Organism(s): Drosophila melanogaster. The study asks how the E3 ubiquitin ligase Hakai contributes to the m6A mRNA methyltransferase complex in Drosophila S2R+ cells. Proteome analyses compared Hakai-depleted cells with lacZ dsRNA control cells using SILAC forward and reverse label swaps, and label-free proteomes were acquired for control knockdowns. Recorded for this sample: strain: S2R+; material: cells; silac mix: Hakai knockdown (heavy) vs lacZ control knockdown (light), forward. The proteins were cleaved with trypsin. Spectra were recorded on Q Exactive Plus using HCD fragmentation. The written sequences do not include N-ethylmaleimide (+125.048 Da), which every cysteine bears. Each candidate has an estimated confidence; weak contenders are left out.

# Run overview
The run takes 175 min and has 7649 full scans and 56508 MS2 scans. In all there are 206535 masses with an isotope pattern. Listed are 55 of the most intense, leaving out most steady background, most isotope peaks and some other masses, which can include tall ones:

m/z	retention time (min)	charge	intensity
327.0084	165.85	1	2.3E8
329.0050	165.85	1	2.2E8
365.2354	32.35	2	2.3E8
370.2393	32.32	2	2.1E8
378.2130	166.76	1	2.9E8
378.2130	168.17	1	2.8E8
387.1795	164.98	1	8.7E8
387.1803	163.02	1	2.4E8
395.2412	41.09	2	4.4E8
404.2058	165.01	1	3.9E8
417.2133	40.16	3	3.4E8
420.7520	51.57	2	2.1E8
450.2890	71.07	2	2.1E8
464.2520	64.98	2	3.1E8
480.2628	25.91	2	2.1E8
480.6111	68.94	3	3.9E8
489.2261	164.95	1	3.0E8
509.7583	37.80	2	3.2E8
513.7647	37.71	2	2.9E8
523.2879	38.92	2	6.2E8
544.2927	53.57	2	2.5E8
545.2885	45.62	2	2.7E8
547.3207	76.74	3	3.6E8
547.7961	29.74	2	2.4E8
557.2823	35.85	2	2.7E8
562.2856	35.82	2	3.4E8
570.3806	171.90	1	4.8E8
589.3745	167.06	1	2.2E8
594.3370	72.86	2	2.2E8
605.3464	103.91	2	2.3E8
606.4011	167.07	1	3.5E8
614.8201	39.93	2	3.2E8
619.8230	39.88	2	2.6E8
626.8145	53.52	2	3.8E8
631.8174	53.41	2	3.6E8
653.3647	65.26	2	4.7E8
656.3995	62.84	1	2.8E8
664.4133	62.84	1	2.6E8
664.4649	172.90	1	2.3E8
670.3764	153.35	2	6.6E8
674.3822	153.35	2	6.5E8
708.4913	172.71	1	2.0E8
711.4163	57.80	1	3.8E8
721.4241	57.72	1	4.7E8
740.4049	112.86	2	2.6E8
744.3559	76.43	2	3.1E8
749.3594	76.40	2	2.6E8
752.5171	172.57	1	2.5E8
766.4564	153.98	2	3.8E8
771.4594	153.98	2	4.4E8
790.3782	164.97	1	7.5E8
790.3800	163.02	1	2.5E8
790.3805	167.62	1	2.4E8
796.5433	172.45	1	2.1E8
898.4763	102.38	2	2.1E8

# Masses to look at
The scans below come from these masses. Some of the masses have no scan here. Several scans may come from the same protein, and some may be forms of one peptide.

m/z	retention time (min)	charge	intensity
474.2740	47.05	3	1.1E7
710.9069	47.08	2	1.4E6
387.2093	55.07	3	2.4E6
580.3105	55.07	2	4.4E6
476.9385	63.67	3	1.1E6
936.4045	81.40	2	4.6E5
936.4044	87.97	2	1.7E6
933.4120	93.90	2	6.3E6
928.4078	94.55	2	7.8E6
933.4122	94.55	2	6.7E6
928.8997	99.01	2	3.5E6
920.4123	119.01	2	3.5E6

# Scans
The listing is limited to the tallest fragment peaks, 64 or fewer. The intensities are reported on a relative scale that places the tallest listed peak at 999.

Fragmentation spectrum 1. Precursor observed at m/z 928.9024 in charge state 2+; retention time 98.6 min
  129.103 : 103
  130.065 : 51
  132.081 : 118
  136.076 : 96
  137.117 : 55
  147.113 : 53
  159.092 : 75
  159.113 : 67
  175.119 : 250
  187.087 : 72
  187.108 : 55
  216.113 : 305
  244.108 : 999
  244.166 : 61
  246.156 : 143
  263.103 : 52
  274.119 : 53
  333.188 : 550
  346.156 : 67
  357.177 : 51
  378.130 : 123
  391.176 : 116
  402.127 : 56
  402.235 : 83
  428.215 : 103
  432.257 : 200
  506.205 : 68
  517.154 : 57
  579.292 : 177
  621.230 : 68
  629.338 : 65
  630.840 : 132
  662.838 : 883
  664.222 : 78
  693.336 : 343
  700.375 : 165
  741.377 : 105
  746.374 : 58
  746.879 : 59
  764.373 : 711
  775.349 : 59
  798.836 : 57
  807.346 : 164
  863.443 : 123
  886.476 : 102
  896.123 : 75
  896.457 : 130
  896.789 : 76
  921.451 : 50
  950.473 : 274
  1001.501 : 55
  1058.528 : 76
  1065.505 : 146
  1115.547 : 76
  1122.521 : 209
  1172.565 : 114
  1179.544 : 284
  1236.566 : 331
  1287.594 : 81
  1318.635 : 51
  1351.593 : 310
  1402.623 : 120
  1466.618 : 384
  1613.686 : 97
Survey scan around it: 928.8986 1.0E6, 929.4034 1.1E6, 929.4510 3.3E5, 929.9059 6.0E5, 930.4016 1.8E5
Proposed peptide: GWFDN(deam)GGGDSVANM(ox)VSAR
Confidence in the match: 0.99
Lower-ranked matches: nothing close
Source protein: Replication protein A 70 kDa DNA-binding subunit (RPA1, Q24492)
Assignments: b2 = 244.11 | y7 = 764.37 | y3 = 333.19 | y15 = 1466.62 | y6 = 693.34 | y13 = 1236.57 | y14 = 1351.59 | a2 = 216.11 | y12 = 1179.54 | y9 = 950.47 | y1 = 175.12 | y11 = 1122.52 | y4 = 432.26 | y5 = 579.29 | y7-64 = 700.38 | y16(2+) = 807.35 | y10 = 1065.51 | y2 = 246.16 | int(FDN(deam)) = 378.13 | y8 = 863.44 | y15-64 = 1402.62 | b3 = 391.18 | y13-64 = 1172.57 | y9-64 = 886.48 | y16 = 1613.69 | y14-64 = 1287.59 | y11-64 = 1058.53 | y12-64 = 1115.55 | immonium W = 159.09 | b4 = 506.21 | b5 = 621.23 | int(SV-28) = 159.11 | y6-64 = 629.34 | y16-64(2+) = 775.35 | y16-17(2+) = 798.84 | int(SV) = 187.11 | y10-64 = 1001.50 | int(FD) = 263.10

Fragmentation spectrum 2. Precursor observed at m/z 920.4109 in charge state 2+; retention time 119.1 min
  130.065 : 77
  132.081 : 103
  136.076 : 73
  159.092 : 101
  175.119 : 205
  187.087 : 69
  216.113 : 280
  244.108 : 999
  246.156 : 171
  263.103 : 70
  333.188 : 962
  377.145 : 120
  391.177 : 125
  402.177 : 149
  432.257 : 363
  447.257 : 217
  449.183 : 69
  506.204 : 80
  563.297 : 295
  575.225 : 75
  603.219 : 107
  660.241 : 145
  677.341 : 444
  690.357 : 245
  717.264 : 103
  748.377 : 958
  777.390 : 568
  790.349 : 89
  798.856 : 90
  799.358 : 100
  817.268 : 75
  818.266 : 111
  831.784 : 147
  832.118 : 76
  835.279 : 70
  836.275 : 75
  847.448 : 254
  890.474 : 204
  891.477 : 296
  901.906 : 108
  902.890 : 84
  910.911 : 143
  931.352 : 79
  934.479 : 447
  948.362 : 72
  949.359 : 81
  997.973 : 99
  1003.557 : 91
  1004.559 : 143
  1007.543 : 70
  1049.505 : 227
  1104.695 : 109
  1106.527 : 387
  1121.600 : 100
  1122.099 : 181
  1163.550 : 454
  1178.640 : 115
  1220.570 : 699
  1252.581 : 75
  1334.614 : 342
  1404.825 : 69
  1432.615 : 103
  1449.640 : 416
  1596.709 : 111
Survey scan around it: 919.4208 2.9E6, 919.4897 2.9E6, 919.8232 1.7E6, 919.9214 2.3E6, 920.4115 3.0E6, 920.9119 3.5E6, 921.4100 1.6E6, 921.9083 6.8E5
Against scan 1, this peptide measures about 16.98 Da lighter. Shared peaks include scan 1's b2, b3, b4, y1, y2, y3 and y4. Moved by the same mass, divided by the ion's charge: scan 1's y14 to 1334.61, y15 to 1449.64, y16 to 1596.71, y16(2+) to 798.86.
Proposed peptide: GWFDNGGGDSVANMVSAR
Confidence in the match: 0.99
Lower-ranked matches: nothing close
Source protein: Replication protein A 70 kDa DNA-binding subunit (RPA1, Q24492)
Assignments: b2 = 244.11 | y3 = 333.19 | y7 = 748.38 | y13 = 1220.57 | y12 = 1163.55 | y9 = 934.48 | y6 = 677.34 | y15 = 1449.64 | y11 = 1106.53 | y4 = 432.26 | y14 = 1334.61 | y5 = 563.30 | a2 = 216.11 | y8 = 847.45 | y10 = 1049.51 | y1 = 175.12 | y2 = 246.16 | b6-17 = 660.24 | b3 = 391.18 | int(FDN) = 377.15 | y16 = 1596.71 | b5-17 = 603.22 | b7-17 = 717.26 | y15-17 = 1432.62 | immonium W = 159.09 | y16(2+) iso1 = 799.36 | y16(2+) = 798.86 | y16-17(2+) = 790.35 | b4 = 506.20 | int(FD) = 263.10 | int(WFD) = 449.18

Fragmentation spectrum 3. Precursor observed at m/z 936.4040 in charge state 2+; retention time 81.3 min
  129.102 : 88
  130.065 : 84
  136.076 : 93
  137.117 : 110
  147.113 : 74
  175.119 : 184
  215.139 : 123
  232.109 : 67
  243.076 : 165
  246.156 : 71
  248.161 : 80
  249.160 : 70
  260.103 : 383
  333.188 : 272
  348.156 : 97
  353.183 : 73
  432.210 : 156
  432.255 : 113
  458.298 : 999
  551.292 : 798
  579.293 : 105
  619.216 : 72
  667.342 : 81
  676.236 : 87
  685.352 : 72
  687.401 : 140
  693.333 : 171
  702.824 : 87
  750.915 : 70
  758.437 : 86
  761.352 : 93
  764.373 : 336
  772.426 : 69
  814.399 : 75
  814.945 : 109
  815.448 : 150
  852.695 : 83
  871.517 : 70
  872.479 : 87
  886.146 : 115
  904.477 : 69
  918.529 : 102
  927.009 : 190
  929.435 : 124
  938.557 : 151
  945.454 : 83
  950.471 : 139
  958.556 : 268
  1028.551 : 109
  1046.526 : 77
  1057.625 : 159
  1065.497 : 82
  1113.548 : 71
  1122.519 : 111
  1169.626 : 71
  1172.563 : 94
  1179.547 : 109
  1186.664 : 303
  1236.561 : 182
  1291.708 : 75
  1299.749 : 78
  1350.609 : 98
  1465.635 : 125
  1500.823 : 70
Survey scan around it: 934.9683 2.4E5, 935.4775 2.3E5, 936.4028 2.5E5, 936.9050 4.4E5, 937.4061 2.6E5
Relative to scan 1, this peptide measures about 15.00 Da heavier. The peaks in common include that scan's y5, y6, y7, y9, y10, y11, y12 and y13.
Proposed peptide: GW(ox)FDNGGGDSVANM(ox)VSAR
Confidence in the match: 0.75
Lower-ranked matches: nothing close
Source protein: Replication protein A 70 kDa DNA-binding subunit (RPA1, Q24492), if the peptide is right
Assignments: b2 = 260.10 | y7 = 764.37 | y3 = 333.19 | y1 = 175.12 | y13 = 1236.56 | y6 = 693.33 | y9 = 950.47 | y15 = 1465.64 | y4 = 432.26 | y11 = 1122.52 | y12 = 1179.55 | y5 = 579.29 | y14 = 1350.61 | y13-64 = 1172.56 | b6-17 = 676.24 | y10 = 1065.50 | b5-17 = 619.22 | y2 = 246.16 | a2 = 232.11

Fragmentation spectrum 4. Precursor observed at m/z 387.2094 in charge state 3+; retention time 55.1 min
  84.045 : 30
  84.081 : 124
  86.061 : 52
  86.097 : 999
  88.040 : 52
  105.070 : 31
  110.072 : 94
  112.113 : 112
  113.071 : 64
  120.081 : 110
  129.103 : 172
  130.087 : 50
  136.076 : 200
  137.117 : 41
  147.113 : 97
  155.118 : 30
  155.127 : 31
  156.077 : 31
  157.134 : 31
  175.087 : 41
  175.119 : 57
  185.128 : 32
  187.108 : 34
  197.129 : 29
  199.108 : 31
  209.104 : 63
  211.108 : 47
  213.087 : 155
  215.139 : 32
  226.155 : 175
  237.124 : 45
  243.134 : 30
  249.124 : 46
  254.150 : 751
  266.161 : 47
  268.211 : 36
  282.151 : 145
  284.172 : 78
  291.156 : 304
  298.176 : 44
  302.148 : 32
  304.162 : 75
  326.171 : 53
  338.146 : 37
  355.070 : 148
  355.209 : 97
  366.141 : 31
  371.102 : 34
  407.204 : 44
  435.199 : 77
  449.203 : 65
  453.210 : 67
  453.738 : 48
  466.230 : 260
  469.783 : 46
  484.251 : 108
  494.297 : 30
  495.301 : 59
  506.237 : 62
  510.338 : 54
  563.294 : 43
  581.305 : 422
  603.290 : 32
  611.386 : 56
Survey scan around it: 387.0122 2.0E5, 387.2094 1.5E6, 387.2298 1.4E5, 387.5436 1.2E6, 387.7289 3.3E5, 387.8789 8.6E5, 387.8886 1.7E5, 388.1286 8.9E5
Proposed peptide: (+26)-INPDIPEAHK
Confidence in the match: 0.85
Lower-ranked matches: nothing close
Source protein: Replication protein A 70 kDa DNA-binding subunit (RPA1, Q24492)
Assignments: immonium L/I = 86.10 | b2 = 254.15 | y5 = 581.31 | y5(2+) = 291.16 | b4 = 466.23 | a2 = 226.16 | y1-18 = 129.10 | int(PD) = 213.09 | y5-18(2+) = 282.15 | immonium K-17 = 84.08 | a1 = 112.11 | y4 = 484.25 | y3 = 355.21 | y1 = 147.11 | immonium H = 110.07 | y2 = 284.17 | int(PEAH) = 435.20 | b4-17 = 449.20 | int(AH) = 209.10 | int(PDI) = 326.17 | immonium D = 88.04 | y1-17 = 130.09 | y8(2+) = 453.74 | y2-18 = 266.16 | b2-17 = 237.12 | y5-18 = 563.29 | int(EAH) = 338.15 | immonium E-18 = 84.05

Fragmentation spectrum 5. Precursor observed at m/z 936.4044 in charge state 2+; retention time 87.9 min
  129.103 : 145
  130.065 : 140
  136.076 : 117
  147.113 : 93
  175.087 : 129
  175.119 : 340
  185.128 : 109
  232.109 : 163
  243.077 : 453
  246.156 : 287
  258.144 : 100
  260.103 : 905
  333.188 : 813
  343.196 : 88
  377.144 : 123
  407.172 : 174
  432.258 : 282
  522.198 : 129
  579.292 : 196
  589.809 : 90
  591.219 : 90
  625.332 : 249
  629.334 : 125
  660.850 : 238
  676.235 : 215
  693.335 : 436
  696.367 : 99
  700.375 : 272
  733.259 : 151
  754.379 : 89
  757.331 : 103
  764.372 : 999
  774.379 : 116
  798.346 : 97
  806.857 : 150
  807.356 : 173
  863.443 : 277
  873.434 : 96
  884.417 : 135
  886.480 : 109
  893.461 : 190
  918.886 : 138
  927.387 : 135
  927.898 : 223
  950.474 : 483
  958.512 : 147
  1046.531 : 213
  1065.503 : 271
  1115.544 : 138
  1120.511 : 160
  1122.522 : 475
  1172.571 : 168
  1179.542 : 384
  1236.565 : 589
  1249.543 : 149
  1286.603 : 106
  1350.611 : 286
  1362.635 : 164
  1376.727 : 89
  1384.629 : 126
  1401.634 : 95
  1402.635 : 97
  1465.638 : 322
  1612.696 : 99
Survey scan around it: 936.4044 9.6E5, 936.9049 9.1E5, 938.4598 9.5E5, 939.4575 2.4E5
Relative to scan 1, this peptide measures about 15.00 Da heavier. Recurring here: that scan's y6, y7, y8, y9, y10, y11, y12 and y13.
Proposed peptide: GW(ox)FDNGGGDSVANM(ox)VSAR
Confidence in the match: 0.75
Lower-ranked matches: nothing close
Source protein: Replication protein A 70 kDa DNA-binding subunit (RPA1, Q24492), if the peptide is right
Assignments: y7 = 764.37 | b2 = 260.10 | y3 = 333.19 | y13 = 1236.57 | y9 = 950.47 | y11 = 1122.52 | y6 = 693.34 | y12 = 1179.54 | y1 = 175.12 | y15 = 1465.64 | y2 = 246.16 | y14 = 1350.61 | y4 = 432.26 | y8 = 863.44 | y7-64 = 700.38 | y10 = 1065.50 | precursor-17(2+) = 927.90 | b6-17 = 676.24 | y5 = 579.29 | b3 = 407.17 | y16(2+) iso1 = 807.36 | y13-64 = 1172.57 | a2 = 232.11 | b7-17 = 733.26 | y16(2+) = 806.86 | y12-64 = 1115.54 | b4 = 522.20 | y6-64 = 629.33 | int(FDN) = 377.14 | y9-64 = 886.48 | y14-64 = 1286.60 | int(SVA) = 258.14 | y16 = 1612.70 | y15-64 iso1 = 1402.64 | y16-17(2+) = 798.35 | y15-64 = 1401.63

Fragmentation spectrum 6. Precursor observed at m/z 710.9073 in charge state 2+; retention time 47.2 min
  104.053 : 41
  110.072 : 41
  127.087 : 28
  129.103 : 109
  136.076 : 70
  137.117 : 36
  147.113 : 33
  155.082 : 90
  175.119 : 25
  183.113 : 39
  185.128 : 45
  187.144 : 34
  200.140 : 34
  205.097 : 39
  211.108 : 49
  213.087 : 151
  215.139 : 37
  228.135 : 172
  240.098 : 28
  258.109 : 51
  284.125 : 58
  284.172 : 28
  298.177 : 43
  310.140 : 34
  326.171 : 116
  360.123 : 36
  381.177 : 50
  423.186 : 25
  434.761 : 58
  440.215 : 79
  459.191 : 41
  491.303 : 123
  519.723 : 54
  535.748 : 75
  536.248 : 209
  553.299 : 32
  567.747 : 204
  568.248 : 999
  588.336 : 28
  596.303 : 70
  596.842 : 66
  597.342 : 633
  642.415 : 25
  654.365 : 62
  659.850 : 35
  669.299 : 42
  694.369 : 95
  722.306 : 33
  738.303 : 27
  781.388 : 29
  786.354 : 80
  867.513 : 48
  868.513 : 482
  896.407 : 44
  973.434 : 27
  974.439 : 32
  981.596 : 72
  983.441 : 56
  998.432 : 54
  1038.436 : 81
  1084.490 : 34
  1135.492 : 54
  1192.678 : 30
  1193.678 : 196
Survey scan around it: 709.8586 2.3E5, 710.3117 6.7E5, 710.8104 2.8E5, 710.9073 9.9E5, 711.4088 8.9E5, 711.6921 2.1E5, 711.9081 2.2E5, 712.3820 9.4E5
Proposed peptide: INPDIPEAHK(+8)LR(+10)
Confidence in the match: 0.99
Lower-ranked matches: nothing close
Source protein: Replication protein A 70 kDa DNA-binding subunit (RPA1, Q24492)
Assignments: y10(2+) = 597.34 | y7 = 868.51 | y10 = 1193.68 | b2 = 228.14 | y8(2+) = 491.30 | int(PDI) = 326.17 | b4 = 440.22 | y8 = 981.60 | y11(2+) = 654.37 | y7(2+) = 434.76 | b2-17 = 211.11 | y1 = 185.13 | immonium H = 110.07 | a2 = 200.14 | b5 = 553.30 | y10-18(2+) = 588.34 | y5 = 642.42 | b4-17 = 423.19

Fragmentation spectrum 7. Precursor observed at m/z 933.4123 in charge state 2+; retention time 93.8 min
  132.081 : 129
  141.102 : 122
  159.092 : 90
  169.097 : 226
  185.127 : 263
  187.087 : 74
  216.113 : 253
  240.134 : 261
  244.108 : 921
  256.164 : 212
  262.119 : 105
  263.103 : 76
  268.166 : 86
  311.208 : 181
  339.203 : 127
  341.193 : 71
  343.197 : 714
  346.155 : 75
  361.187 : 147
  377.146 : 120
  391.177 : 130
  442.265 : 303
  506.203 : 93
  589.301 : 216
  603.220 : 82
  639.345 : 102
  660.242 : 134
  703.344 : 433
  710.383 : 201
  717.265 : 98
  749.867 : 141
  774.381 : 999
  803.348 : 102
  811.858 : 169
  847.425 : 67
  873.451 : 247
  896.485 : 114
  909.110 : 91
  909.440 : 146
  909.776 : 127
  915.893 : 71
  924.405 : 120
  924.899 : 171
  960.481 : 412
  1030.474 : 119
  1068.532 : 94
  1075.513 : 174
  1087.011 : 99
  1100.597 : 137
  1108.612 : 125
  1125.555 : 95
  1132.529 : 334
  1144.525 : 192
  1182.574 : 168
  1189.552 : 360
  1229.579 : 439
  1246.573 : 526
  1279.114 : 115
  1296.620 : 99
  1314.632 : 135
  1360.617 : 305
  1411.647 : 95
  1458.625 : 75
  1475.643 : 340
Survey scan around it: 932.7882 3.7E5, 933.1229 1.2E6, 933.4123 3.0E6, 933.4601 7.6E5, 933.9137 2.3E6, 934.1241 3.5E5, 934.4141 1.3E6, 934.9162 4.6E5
Relative to scan 1, the neutral mass is about 9.02 Da heavier. Recurring here: scan 1's b2, b3 and b4. Shifted by that mass, divided by the ion's charge: scan 1's y14 to 1360.62, y15 to 1475.64, y16(2+) to 811.86.
Proposed peptide: GWFDNGGGDSVANM(ox)VSAR(+10)
Confidence in the match: 0.99
Lower-ranked matches: nothing close
Source protein: Replication protein A 70 kDa DNA-binding subunit (RPA1, Q24492)
Assignments: y7 = 774.38 | b2 = 244.11 | y3 = 343.20 | y13 = 1246.57 | y6 = 703.34 | y9 = 960.48 | y12 = 1189.55 | y15 = 1475.64 | y11 = 1132.53 | y14 = 1360.62 | y4 = 442.27 | y1 = 185.13 | a2 = 216.11 | y8 = 873.45 | y5 = 589.30 | y2 = 256.16 | y7-64 = 710.38 | y10 = 1075.51 | precursor-17(2+) = 924.90 | y16(2+) = 811.86 | y13-64 = 1182.57 | b6-17 = 660.24 | b3 = 391.18 | precursor-18(2+) = 924.41 | int(FDN) = 377.15 | y9-64 = 896.49 | y6-64 = 639.35 | y16-17(2+) = 803.35 | y14-64 = 1296.62 | b7-17 = 717.27 | y12-64 = 1125.56 | y15-64 = 1411.65 | y11-64 = 1068.53 | b4 = 506.20 | immonium W = 159.09 | b5-17 = 603.22 | int(FD) = 263.10 | y15-17 = 1458.63

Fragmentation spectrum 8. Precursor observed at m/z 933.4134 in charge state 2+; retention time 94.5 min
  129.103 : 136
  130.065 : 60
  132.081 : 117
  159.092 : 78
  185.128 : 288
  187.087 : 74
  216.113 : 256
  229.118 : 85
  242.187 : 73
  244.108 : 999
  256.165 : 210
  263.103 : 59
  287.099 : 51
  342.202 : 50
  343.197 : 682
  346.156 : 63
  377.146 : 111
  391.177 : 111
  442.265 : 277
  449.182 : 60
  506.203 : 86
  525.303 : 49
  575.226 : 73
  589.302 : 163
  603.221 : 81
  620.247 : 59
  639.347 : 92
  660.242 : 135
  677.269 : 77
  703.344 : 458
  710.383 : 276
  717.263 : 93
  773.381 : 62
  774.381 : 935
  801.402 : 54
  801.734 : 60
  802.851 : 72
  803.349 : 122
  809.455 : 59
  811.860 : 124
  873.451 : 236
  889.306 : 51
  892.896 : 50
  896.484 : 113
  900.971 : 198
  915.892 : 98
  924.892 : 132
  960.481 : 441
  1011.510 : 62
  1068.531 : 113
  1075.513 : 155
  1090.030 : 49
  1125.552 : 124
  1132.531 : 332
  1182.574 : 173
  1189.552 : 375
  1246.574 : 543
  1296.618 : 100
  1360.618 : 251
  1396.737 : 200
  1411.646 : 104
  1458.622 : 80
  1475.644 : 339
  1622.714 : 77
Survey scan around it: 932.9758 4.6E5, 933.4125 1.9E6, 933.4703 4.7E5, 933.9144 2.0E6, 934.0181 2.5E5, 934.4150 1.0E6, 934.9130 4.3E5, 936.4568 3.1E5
Same precursor as scan 7. The peaks in common include scan 7's y9, y10, y11, y12, y13, y14, y15 and y16(2+).
Proposed peptide: GWFDNGGGDSVANM(ox)VSAR(+10)
Confidence in the match: 0.99
Lower-ranked matches: nothing close
Source protein: Replication protein A 70 kDa DNA-binding subunit (RPA1, Q24492)
Assignments: b2 = 244.11 | y7 = 774.38 | y3 = 343.20 | y13 = 1246.57 | y6 = 703.34 | y9 = 960.48 | y12 = 1189.55 | y15 = 1475.64 | y11 = 1132.53 | y1 = 185.13 | y4 = 442.27 | y7-64 = 710.38 | a2 = 216.11 | y14 = 1360.62 | y8 = 873.45 | y2 = 256.17 | y13-64 = 1182.57 | y5 = 589.30 | y10 = 1075.51 | b6-17 = 660.24 | precursor-17(2+) = 924.89 | y16(2+) = 811.86 | y12-64 = 1125.55 | y16-17(2+) = 803.35 | y11-64 = 1068.53 | y9-64 = 896.48 | b3 = 391.18 | int(FDN) = 377.15 | y15-64 = 1411.65 | y14-64 = 1296.62 | b7-17 = 717.26 | y6-64 = 639.35 | b4 = 506.20 | b5-17 = 603.22 | y15-17 = 1458.62 | immonium W = 159.09 | y16 = 1622.71 | b6 = 677.27 | y16-18(2+) = 802.85 | y10-64 = 1011.51 | int(WFD) = 449.18 | y8-64 = 809.46 | b5 = 620.25 | int(FD) = 263.10 | b9-17 = 889.31 | int(DNG) = 287.10 | y5-64 = 525.30

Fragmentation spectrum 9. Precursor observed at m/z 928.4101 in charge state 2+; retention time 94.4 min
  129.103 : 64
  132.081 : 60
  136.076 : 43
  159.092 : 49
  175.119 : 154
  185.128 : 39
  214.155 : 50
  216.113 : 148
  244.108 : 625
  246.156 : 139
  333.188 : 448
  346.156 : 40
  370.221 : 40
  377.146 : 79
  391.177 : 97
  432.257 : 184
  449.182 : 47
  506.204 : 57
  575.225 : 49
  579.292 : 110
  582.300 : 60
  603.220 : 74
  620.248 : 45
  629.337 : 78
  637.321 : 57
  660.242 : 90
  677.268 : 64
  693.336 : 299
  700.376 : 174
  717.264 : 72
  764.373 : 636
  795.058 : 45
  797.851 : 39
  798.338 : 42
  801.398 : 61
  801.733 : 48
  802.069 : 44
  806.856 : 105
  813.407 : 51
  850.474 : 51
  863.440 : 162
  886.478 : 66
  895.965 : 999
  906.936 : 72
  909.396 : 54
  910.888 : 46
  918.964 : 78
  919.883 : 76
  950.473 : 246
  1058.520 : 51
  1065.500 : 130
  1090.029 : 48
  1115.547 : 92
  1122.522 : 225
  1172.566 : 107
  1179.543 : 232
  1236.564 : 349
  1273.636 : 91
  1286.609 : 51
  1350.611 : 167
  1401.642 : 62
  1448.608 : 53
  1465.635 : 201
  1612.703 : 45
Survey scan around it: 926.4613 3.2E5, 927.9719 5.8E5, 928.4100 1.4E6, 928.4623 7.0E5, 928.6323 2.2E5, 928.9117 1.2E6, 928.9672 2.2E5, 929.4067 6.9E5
Relative to scan 1, this peptide measures about 0.98 Da lighter. The peaks in common include that scan's y6, y7, y8, y9, y10, y11, y12 and y13. Shifted by that mass, divided by the ion's charge: scan 1's b5 to 620.25, y14 to 1350.61, y15 to 1465.64, y16 to 1612.70, y16(2+) to 806.86.
Proposed peptide: GWFDNGGGDSVANM(ox)VSAR
Confidence in the match: 0.99
Lower-ranked matches: nothing close
Source protein: Replication protein A 70 kDa DNA-binding subunit (RPA1, Q24492)
Assignments: y7 = 764.37 | b2 = 244.11 | y3 = 333.19 | y13 = 1236.56 | y6 = 693.34 | y9 = 950.47 | y12 = 1179.54 | y11 = 1122.52 | y15 = 1465.64 | y4 = 432.26 | y7-64 = 700.38 | y14 = 1350.61 | y8 = 863.44 | y1 = 175.12 | a2 = 216.11 | y2 = 246.16 | y10 = 1065.50 | y5 = 579.29 | y13-64 = 1172.57 | y16(2+) = 806.86 | b3 = 391.18 | y12-64 = 1115.55 | b6-17 = 660.24 | int(FDN) = 377.15 | y6-64 = 629.34 | b5-17 = 603.22 | b7-17 = 717.26 | y9-64 = 886.48 | b6 = 677.27 | y15-64 = 1401.64 | b4 = 506.20 | y15-17 = 1448.61 | y11-64 = 1058.52 | y14-64 = 1286.61 | immonium W = 159.09 | int(WFD) = 449.18 | b5 = 620.25 | y16 = 1612.70 | y16-17(2+) = 798.34 | y16-18(2+) = 797.85

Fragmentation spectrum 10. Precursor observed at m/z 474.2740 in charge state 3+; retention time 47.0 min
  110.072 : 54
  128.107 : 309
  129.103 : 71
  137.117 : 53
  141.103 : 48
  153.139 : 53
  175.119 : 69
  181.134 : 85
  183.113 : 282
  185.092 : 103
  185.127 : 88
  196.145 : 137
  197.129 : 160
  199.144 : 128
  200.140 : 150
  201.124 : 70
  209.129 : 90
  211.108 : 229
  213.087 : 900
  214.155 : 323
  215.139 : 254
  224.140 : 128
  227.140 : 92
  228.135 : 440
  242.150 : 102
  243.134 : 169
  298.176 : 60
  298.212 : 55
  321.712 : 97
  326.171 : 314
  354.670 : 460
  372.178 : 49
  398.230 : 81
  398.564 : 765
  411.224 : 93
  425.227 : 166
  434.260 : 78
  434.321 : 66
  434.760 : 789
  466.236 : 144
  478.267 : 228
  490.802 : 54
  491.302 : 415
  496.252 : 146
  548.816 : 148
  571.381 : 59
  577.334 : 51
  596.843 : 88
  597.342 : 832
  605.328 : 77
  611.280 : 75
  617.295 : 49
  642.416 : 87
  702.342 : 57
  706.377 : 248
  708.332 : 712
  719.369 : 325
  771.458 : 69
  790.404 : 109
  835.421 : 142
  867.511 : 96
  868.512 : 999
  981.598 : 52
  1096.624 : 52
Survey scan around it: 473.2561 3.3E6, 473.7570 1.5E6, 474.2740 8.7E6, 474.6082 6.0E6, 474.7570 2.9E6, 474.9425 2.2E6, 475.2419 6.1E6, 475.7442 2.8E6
The same neutral mass as scan 6, in a different charge state and at about the same time. Shared peaks include that scan's b2, y1, y5, y7, y7(2+), y8, y8(2+) and y10(2+).
Proposed peptide: INPDIPEAHK(+8)LR(+10)
Confidence in the match: 0.99
Lower-ranked matches: nothing close
Source protein: Replication protein A 70 kDa DNA-binding subunit (RPA1, Q24492)
Assignments: y7 = 868.51 | y10(2+) = 597.34 | y7(2+) = 434.76 | y10(3+) = 398.56 | b2 = 228.14 | y8(2+) = 491.30 | int(PDI) = 326.17 | b2-17 = 211.11 | a2 = 200.14 | y9(2+) = 548.82 | y5(2+) = 321.71 | int(IPEA) = 411.22 | y1 = 185.13 | y5 = 642.42 | y6 = 771.46 | y3 = 434.32 | y4 = 571.38 | y2 = 298.21 | immonium H = 110.07 | y9 = 1096.62 | y8 = 981.60

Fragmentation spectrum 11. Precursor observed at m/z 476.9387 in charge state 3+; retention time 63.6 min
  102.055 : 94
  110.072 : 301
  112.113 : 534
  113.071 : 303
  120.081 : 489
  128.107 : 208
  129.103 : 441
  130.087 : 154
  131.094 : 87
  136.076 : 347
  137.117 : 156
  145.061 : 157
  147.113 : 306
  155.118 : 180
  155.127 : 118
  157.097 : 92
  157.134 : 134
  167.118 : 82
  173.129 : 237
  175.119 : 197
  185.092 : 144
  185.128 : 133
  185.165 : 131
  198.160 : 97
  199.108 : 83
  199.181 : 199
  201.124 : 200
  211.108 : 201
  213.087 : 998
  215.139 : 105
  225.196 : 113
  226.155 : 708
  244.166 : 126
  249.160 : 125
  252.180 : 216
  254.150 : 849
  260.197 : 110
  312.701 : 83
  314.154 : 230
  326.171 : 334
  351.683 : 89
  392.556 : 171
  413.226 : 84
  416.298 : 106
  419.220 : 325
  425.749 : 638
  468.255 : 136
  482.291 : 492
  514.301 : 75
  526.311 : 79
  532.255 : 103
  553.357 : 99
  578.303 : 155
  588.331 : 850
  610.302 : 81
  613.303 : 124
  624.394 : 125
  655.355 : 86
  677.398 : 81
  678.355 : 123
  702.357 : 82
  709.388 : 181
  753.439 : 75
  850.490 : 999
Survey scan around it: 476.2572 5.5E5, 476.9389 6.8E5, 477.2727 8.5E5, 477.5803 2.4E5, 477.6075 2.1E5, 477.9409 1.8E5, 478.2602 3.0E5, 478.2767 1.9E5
Relative to scan 4, this peptide measures about 269.19 Da heavier. The peaks in common include scan 4's b2. Moved by the same mass: that scan's y1 to 416.30 (y3 here), y2 to 553.36 (y4 here), y3 to 624.39 (y5 here), y4 to 753.44 (y6 here), y5 to 850.49 (y7 here).
Proposed peptide: (+26)-INPDIPEAHKLR
Confidence in the match: 0.75
Lower-ranked matches: nothing close
Source protein: Replication protein A 70 kDa DNA-binding subunit (RPA1, Q24492), if the peptide is right
Assignments: y7 = 850.49 | y10(2+) = 588.33 | b2 = 254.15 | a2 = 226.16 | y7(2+) = 425.75 | a1 = 112.11 | y8(2+) = 482.29 | int(PDI) = 326.17 | immonium H = 110.07 | y1 = 175.12 | y10(3+) = 392.56 | y5 = 624.39 | y3 = 416.30 | y4 = 553.36 | immonium E = 102.06 | y5(2+) = 312.70 | y6 = 753.44

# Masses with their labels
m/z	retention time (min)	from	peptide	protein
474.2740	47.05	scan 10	INPDIPEAHK(+8)LR(+10)	RPA1
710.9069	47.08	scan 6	INPDIPEAHK(+8)LR(+10)	RPA1
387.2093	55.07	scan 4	(+26)-INPDIPEAHK	RPA1
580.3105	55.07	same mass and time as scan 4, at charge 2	(+26)-INPDIPEAHK	RPA1
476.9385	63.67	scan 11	(+26)-INPDIPEAHKLR (uncertain)	RPA1, if the peptide is right
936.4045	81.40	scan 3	GW(ox)FDNGGGDSVANM(ox)VSAR (uncertain)	RPA1, if the peptide is right
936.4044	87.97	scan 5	GW(ox)FDNGGGDSVANM(ox)VSAR (uncertain)	RPA1, if the peptide is right
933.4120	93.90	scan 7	GWFDNGGGDSVANM(ox)VSAR(+10)	RPA1
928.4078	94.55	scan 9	GWFDNGGGDSVANM(ox)VSAR	RPA1
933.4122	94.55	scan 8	GWFDNGGGDSVANM(ox)VSAR(+10)	RPA1
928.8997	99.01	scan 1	GWFDN(deam)GGGDSVANM(ox)VSAR	RPA1
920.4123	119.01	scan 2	GWFDNGGGDSVANMVSAR	RPA1

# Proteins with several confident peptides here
- Scans 1, 2, 4, 6, 7, 8, 9 and 10: 3 peptides of Replication protein A 70 kDa DNA-binding subunit (RPA1, Q24492). These scans cover residues 386-415 of its 603 residues. Scans 3, 5 and 11 may belong here too.